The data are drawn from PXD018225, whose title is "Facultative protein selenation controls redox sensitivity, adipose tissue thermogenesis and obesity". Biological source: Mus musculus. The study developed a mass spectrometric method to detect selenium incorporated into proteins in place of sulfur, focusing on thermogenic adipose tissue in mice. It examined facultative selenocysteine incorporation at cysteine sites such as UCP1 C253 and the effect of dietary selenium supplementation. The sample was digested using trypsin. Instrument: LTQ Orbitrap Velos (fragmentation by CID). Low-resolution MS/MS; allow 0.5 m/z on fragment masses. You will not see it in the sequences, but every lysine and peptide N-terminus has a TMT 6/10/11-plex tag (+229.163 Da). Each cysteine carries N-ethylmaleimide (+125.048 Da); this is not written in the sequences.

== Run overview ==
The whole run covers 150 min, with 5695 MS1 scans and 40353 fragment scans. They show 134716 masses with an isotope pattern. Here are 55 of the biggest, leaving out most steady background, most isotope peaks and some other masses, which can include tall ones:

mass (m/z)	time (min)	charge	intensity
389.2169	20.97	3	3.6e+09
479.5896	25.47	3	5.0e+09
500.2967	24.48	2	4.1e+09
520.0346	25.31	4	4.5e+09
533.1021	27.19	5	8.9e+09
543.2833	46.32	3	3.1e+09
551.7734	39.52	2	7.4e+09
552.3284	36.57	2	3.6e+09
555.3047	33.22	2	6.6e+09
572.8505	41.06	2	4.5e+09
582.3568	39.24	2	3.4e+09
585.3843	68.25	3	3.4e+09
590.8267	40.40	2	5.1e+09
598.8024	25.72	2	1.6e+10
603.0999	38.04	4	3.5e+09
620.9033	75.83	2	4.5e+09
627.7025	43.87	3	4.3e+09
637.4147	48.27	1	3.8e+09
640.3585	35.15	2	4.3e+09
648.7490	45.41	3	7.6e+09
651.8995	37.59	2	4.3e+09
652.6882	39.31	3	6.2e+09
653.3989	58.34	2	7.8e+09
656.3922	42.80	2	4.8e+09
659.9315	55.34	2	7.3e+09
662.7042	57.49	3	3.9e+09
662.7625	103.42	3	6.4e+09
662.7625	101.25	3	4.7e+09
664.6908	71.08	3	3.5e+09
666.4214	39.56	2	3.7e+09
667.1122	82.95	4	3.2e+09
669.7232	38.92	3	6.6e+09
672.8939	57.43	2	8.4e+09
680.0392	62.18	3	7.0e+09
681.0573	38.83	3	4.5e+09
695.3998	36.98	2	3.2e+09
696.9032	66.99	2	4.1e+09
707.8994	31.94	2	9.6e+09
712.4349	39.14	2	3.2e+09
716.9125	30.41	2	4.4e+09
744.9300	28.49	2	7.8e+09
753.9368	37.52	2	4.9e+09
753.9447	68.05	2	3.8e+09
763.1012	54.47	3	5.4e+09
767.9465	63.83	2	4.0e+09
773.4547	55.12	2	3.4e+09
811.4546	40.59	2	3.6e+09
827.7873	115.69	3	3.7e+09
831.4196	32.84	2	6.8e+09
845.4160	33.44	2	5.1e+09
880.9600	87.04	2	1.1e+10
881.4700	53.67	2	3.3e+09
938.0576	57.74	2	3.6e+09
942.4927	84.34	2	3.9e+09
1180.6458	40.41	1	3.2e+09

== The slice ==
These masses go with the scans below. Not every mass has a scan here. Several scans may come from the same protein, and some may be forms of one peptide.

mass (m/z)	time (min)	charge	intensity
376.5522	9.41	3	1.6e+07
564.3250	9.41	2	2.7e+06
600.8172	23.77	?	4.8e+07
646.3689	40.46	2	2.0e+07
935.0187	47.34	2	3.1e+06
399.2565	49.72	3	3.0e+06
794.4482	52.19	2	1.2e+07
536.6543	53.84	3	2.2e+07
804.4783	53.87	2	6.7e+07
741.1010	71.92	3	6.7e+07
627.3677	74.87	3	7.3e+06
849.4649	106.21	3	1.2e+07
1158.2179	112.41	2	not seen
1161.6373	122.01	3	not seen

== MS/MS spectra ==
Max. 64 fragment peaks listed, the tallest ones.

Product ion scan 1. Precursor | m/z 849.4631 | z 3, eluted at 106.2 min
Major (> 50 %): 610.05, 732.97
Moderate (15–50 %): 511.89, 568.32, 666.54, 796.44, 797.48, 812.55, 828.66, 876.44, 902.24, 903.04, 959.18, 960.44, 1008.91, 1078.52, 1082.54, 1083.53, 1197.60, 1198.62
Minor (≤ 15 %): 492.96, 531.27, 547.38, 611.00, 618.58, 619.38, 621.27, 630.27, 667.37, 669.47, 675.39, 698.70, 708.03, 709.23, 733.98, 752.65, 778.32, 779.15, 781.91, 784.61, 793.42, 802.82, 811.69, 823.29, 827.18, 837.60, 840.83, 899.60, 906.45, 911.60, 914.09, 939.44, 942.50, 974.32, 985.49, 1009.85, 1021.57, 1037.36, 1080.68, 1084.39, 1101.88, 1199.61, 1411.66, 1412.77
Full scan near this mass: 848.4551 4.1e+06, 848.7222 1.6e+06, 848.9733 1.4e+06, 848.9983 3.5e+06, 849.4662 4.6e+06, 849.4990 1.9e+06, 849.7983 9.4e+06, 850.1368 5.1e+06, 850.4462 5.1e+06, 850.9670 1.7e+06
Peak identities: 531.27 -> y5 | 630.27 -> y6 +V | 985.49 -> y9 +LEI | 1082.54 -> y10 +P | 1197.60 -> y11 +D | 1411.66 -> y13 +TL | 876.44 -> y16++ +PEI | 911.60 -> y17++ +A | 796.44 -> b6 | 511.89 -> b8++ +PE | 568.32 -> b9++ +I | 675.39 -> b11++ +TL | 732.97 -> b12++ +D | 959.18 -> b16++ | 1008.91 -> b17++ +V | 1037.36 -> b18++ +G | 778.32 -> b6-H2O | 666.54 -> b11-H2O++ | 797.48 -> b6 isotope | 1198.62 -> y11 isotope | 1412.77 -> y13 isotope
First choice: TADHAAPEITLDPLEIVGGEIR [almost certain]

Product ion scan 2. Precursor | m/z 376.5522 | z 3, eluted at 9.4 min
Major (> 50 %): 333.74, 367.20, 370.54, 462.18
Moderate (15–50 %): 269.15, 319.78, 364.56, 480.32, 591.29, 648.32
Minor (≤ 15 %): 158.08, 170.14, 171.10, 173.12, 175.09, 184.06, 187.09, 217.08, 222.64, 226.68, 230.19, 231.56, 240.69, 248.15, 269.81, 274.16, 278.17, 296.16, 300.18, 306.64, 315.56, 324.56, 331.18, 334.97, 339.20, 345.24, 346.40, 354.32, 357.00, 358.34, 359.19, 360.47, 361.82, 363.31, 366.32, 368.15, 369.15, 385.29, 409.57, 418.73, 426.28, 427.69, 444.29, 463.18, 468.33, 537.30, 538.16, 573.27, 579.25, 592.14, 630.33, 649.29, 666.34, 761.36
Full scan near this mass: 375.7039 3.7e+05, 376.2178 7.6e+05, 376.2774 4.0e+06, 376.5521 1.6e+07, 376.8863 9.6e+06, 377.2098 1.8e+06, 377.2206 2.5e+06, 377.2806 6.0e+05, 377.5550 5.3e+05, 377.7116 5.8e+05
Peak identities: 175.09 -> y1 +R | 274.16 -> y2 +V | 462.18 -> y4 +ST | 591.29 -> y5 +E | 648.32 -> y6 +G | 761.36 -> y7 +L | 367.20 -> b1 +H | 184.06 -> b1++ | 480.32 -> b2 +L | 240.69 -> b2++ | 537.30 -> b3 +G | 269.15 -> b3++ | 666.34 -> b4 +E | 333.74 -> b4++ | 427.69 -> b6++ +ST | 158.08 -> y1-NH3 | 573.27 -> y5-H2O | 630.33 -> y6-H2O | 418.73 -> b6-H2O++ | 339.20 -> a1 | 370.54 -> precursor-H2O+++ | 368.15 -> b1 isotope | 463.18 -> y4 isotope | 538.16 -> b3 isotope | 592.14 -> y5 isotope | 649.29 -> y6 isotope
First choice: HLGESTVR [almost certain]

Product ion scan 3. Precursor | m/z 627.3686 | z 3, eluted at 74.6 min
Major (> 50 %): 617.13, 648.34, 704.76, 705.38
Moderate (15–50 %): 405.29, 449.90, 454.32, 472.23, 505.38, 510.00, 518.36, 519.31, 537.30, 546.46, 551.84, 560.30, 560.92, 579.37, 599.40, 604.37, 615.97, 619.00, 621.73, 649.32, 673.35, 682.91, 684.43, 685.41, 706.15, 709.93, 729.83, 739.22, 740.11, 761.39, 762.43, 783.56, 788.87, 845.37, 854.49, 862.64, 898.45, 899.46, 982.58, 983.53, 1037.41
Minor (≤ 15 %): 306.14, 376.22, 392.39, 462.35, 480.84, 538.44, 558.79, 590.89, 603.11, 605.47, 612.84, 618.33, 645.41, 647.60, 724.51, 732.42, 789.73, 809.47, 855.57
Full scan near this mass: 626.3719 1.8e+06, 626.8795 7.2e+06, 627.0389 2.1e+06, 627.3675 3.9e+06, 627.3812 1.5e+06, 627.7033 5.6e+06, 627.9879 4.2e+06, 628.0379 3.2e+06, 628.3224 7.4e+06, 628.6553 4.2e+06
Against scan 2, the neutral mass is about 752.45 Da heavier. Recurring here: scan 2's y4, y6 and y7. Moved by the same mass, divided by the ion's charge: scan 2's b1++ to 560.30 (b8++ here), b2++ to 617.13 (b9++ here), b3++ to 645.41 (b10++ here), b4++ to 709.93 (b11++ here).
Peak identities: 462.35 -> y4 | 648.34 -> y6 +GE | 761.39 -> y7 +L | 898.45 -> y8 +H | 449.90 -> y8++ | 684.43 -> b4 | 783.56 -> b5 +V | 854.49 -> b6 +A | 982.58 -> b7 +Q | 560.30 -> b8++ +H | 617.13 -> b9++ +L | 645.41 -> b10++ +G | 709.93 -> b11++ +E | 649.32 -> y6 isotope | 685.41 -> b4 isotope | 762.43 -> y7 isotope | 855.57 -> b6 isotope | 899.46 -> y8 isotope
First choice: LVLEVAQHLGESTVR [almost certain]

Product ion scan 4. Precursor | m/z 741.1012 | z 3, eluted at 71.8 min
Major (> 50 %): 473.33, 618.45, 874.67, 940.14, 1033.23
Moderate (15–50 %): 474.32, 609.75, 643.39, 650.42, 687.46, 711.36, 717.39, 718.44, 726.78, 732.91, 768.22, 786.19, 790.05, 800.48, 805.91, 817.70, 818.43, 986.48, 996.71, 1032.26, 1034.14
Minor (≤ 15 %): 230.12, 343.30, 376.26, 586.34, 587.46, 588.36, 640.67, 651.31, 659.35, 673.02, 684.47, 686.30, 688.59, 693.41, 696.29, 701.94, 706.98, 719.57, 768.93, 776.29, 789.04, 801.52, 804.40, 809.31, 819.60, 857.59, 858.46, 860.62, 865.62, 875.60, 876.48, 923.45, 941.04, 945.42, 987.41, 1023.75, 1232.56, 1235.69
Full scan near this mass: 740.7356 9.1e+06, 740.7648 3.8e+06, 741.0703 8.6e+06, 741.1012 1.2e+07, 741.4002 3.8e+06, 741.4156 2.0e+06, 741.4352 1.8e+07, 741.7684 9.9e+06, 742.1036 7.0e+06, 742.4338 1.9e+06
Peak identities: 376.26 -> y1 +K | 586.34 -> y3 +PI | 643.39 -> y4 +G | 1235.69 -> y9 | 618.45 -> y9++ | 711.36 -> y11++ +GE | 768.22 -> y12++ +I | 817.70 -> y13++ +V | 874.67 -> y14++ +N | 940.14 -> y15++ +M | 343.30 -> b1 +I | 588.36 -> b3 +MN | 687.46 -> b4 +V | 800.48 -> b5 +I | 857.59 -> b6 +G | 986.48 -> b7 +E | 790.05 -> b12++ | 818.43 -> b13++ +G | 923.45 -> b15++ +PI | 865.62 -> y14-H2O++ | 659.35 -> a4 | 688.59 -> b4 isotope | 801.52 -> b5 isotope | 987.41 -> b7 isotope
First choice: IMNVIGEPID(-18.01)ERGPIK [about even]; or IMNVIGEPIDE(-18.01)RGPIK [less likely]
The doubt is over which residue is modified.

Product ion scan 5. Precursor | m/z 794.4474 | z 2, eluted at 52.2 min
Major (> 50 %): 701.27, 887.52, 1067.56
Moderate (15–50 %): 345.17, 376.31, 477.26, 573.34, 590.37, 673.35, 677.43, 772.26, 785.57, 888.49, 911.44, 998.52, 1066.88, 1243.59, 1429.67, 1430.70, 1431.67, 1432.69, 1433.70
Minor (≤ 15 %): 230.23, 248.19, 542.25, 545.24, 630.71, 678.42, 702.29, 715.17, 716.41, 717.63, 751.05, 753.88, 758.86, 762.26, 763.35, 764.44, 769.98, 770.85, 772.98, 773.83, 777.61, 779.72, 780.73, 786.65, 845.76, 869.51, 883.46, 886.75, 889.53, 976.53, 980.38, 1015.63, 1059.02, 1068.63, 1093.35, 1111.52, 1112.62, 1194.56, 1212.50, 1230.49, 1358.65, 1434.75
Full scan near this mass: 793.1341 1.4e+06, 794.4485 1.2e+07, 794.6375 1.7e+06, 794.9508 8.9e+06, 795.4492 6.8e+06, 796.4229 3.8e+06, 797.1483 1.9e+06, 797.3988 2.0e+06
Peak identities: 376.31 -> y1 +K | 477.26 -> y2 +T | 590.37 -> y3 +L | 677.43 -> y4 +S | 887.52 -> y6 +PL | 1015.63 -> y7 +Q | 1243.59 -> y8 +C | 345.17 -> b1 +D | 701.27 -> b3 +CQ | 911.44 -> b5 +PL | 998.52 -> b6 +S | 1111.52 -> b7 +L | 1212.50 -> b8 +T | 869.51 -> y6-H2O | 980.38 -> b6-H2O | 1194.56 -> b8-H2O | 545.24 -> a2 | 673.35 -> a3 | 883.46 -> a5 | 573.34 -> y3-NH3 or b2 | 785.57 -> precursor-H2O++ | 678.42 -> y4 isotope | 702.29 -> b3 isotope | 888.49 -> y6 isotope | 1112.62 -> b7 isotope
First choice: DCQPLSLTK [almost certain]

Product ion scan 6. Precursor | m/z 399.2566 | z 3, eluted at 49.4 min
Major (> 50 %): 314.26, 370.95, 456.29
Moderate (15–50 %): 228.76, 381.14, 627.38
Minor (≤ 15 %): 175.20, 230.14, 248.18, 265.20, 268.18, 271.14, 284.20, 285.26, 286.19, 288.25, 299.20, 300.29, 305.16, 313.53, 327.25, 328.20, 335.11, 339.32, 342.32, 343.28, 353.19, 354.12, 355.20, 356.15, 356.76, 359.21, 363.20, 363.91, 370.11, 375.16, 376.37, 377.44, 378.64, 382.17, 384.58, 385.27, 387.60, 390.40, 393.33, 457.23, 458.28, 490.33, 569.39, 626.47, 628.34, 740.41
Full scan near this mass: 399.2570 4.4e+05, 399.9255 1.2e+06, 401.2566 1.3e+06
Peak identities: 359.21 -> y3 +AIR | 456.29 -> y4 +P | 228.76 -> y4++ | 569.39 -> y5 +I | 490.33 -> b2 +LF | 627.38 -> b3 +H | 314.26 -> b3++ | 740.41 -> b4 +I | 370.95 -> b4++ | 457.23 -> y4 isotope | 628.34 -> b3 isotope
First choice: LFHIPAIR [almost certain]

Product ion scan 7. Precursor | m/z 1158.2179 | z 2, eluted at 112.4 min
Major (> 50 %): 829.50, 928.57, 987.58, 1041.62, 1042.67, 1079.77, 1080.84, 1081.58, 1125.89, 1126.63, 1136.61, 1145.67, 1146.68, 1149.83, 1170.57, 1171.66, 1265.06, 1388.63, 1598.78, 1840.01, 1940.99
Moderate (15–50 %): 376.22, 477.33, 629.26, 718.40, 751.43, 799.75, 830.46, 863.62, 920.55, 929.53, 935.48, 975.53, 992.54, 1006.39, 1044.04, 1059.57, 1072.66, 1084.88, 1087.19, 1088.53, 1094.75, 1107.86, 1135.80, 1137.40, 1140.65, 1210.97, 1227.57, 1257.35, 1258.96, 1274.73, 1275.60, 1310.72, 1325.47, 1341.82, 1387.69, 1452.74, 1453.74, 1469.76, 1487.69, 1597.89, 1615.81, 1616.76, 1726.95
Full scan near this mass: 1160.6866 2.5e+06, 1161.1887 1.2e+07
Peak identities: 376.22 -> y1 +K | 477.33 -> y2 +T | 718.40 -> y4 +QL | 975.53 -> y6 +QE | 1088.53 -> y7 +L | 1145.67 -> y8 +G | 1274.73 -> y9 +E | 1387.69 -> y10 +L | 1615.81 -> y12 +EV | 987.58 -> y13++ +K | 829.50 -> b3 +LKE | 928.57 -> b4 +V | 1041.62 -> b5 +L | 1170.57 -> b6 +E | 1227.57 -> b7 +G | 1597.89 -> b10 +LQE | 863.62 -> b11++ +Q | 920.55 -> b12++ +L | 830.46 -> b3 isotope | 929.53 -> b4 isotope | 1042.67 -> b5 isotope | 1146.68 -> y8 isotope | 1616.76 -> y12 isotope
First choice: LKEVLEGLQEQLTK [almost certain]

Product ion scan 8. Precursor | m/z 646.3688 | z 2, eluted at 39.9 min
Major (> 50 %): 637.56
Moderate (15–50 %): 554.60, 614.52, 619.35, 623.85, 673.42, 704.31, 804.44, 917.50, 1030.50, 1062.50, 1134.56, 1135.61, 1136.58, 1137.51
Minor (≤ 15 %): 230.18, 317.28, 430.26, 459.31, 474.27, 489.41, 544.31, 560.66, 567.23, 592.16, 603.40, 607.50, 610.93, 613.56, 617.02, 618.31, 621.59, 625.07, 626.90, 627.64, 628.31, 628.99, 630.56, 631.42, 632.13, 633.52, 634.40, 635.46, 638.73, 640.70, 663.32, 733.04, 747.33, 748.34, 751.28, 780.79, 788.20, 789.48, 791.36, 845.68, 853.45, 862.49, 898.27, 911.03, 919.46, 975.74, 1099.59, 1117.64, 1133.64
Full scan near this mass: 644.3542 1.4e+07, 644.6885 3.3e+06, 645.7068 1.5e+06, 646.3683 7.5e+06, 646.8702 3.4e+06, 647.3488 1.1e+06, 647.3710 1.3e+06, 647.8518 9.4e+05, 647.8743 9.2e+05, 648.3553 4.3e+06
Peak identities: 619.35 -> y5 | 748.34 -> y6 +E | 862.49 -> y7 +N | 317.28 -> b1 +S | 430.26 -> b2 +I | 544.31 -> b3 +N | 673.42 -> b4 +E | 804.44 -> b5 +M | 917.50 -> b6 +L | 1030.50 -> b7 +L | 1117.64 -> b8 +S | 1099.59 -> b8-H2O | 637.56 -> precursor-H2O++
First choice: SINEMLLSR [almost certain]

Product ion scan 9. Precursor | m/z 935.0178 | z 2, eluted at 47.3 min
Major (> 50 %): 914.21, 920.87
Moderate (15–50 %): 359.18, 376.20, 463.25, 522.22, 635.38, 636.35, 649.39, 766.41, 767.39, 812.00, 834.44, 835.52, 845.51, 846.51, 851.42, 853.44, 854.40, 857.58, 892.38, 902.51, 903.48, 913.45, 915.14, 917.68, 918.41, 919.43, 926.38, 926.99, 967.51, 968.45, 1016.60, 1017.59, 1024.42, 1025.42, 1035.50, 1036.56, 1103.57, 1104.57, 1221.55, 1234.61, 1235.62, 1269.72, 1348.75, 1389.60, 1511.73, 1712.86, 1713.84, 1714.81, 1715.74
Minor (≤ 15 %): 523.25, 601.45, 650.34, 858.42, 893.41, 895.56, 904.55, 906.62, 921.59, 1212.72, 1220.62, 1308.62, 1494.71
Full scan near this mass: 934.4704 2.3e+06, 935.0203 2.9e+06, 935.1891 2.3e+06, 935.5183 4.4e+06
Peak identities: 376.20 -> y1 +K | 463.25 -> y2 +S | 649.39 -> y4 +SV | 845.51 -> y6 +PV | 902.51 -> y7 +G | 1016.60 -> y8 +N | 1103.57 -> y9 +S | 1234.61 -> y10 +M | 359.18 -> b1 +E | 522.22 -> b2 +Y | 635.38 -> b3 +L | 766.41 -> b4 +M | 853.44 -> b5 +S | 967.51 -> b6 +N | 1024.42 -> b7 +G | 1220.62 -> b9 +PV | 835.52 -> b5-H2O | 1389.60 -> b11-NH3 | 926.99 -> precursor-NH3++ | 636.35 -> b3 isotope | 650.34 -> y4 isotope
First choice: EYLMSNGPVSVSK [almost certain]

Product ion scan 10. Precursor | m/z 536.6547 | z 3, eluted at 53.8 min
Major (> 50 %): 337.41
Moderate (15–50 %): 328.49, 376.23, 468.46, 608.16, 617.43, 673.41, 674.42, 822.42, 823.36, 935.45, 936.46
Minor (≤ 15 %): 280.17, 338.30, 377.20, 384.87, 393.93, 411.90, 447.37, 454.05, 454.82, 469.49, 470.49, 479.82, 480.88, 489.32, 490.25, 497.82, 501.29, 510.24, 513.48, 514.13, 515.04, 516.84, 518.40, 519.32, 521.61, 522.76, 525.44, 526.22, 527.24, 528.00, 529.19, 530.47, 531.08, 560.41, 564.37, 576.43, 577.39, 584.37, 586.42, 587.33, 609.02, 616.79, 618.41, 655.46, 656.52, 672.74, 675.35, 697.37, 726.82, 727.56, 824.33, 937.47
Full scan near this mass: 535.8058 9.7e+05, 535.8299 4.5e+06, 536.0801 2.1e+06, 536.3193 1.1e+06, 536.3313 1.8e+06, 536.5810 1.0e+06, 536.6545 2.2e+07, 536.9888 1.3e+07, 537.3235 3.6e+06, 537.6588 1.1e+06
Peak identities: 376.23 -> y1 +K | 489.32 -> y2 +L | 576.43 -> y3 +S | 673.41 -> y4 +P | 337.41 -> y4++ | 393.93 -> y5++ +I | 822.42 -> b5 | 411.90 -> b5++ | 935.45 -> b6 +I | 468.46 -> b6++ | 516.84 -> b7++ +P | 560.41 -> b8++ +S | 616.79 -> b9++ +L | 655.46 -> y4-H2O | 377.20 -> y1 isotope | 490.25 -> y2 isotope | 577.39 -> y3 isotope | 674.42 -> y4 isotope | 823.36 -> b5 isotope
First choice: NVSYEIPSLK [almost certain]

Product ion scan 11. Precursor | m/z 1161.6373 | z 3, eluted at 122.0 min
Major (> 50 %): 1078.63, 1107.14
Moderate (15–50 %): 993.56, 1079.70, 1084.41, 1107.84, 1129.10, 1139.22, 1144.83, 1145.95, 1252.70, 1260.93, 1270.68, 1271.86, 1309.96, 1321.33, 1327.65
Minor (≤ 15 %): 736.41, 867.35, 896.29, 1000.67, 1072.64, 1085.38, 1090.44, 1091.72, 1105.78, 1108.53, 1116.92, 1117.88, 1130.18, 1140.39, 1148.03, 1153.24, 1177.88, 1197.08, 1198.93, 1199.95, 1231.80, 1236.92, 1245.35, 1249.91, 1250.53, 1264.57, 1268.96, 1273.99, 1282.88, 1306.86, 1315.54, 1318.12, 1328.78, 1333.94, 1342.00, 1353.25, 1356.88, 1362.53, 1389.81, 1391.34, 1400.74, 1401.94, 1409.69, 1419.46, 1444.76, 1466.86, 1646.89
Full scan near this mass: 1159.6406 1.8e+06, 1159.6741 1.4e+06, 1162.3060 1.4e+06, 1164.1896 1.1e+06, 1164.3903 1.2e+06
Peak identities: 736.41 -> y5 | 993.56 -> y8 +SGL | 1646.89 -> y14 | 867.35 -> y15++ +S | 1078.63 -> y19++ | 1107.14 -> y20++ +G | 1199.95 -> y22++ +SV | 1249.91 -> y23++ +V | 1391.34 -> y26++ +GLI | 1084.41 -> b8 | 1270.68 -> b10 +SV | 1327.65 -> b11 +G | 1252.70 -> b10-H2O | 1085.38 -> b8 isotope | 1271.86 -> b10 isotope | 1328.78 -> b11 isotope
First choice: WAQSGLIVSVGPPVESINPETVSGLSTGDK [highly likely]

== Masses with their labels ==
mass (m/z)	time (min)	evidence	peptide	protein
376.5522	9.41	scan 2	HLGESTVR	Atp5f1b
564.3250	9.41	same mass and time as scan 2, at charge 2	HLGESTVR	Atp5f1b
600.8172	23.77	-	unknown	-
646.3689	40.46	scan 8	SINEMLLSR	Hectd4
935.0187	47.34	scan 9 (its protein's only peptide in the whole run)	EYLMSNGPVSVSK	Mogat1 (rests on one peptide)
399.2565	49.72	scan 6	LFHIPAIR	Hectd4
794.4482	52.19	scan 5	DCQPLSLTK	Hectd4
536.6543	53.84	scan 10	NVSYEIPSLK	Cdk5rap3
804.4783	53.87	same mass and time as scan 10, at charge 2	NVSYEIPSLK	Cdk5rap3
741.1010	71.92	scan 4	IMNVIGEPID(-18.01)ERGPIK (site uncertain)	Atp5f1b
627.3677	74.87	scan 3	LVLEVAQHLGESTVR	Atp5f1b
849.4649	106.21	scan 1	TADHAAPEITLDPLEIVGGEIR	Hectd4
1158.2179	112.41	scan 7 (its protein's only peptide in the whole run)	LKEVLEGLQEQLTK	Bltp3a (rests on one peptide)
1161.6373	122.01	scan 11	WAQSGLIVSVGPPVESINPETVSGLSTGDK	Hectd4

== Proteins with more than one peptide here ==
- Scans 1, 5, 6, 8 and 11: 5 peptides of HECT domain E3 ubiquitin protein ligase 4 (Hectd4, E9Q2E4). These scans cover residues 181-189, 475-483, 2021-2050, 2890-2897 and 4001-4022 of its 4418 residues.
- Scans 2, 3 and 4: 3 peptides of ATP synthase F(1) complex catalytic subunit beta, mitochondrial (Atp5f1b, P56480). These scans cover residues 95-109 and 144-159 of its 529 residues.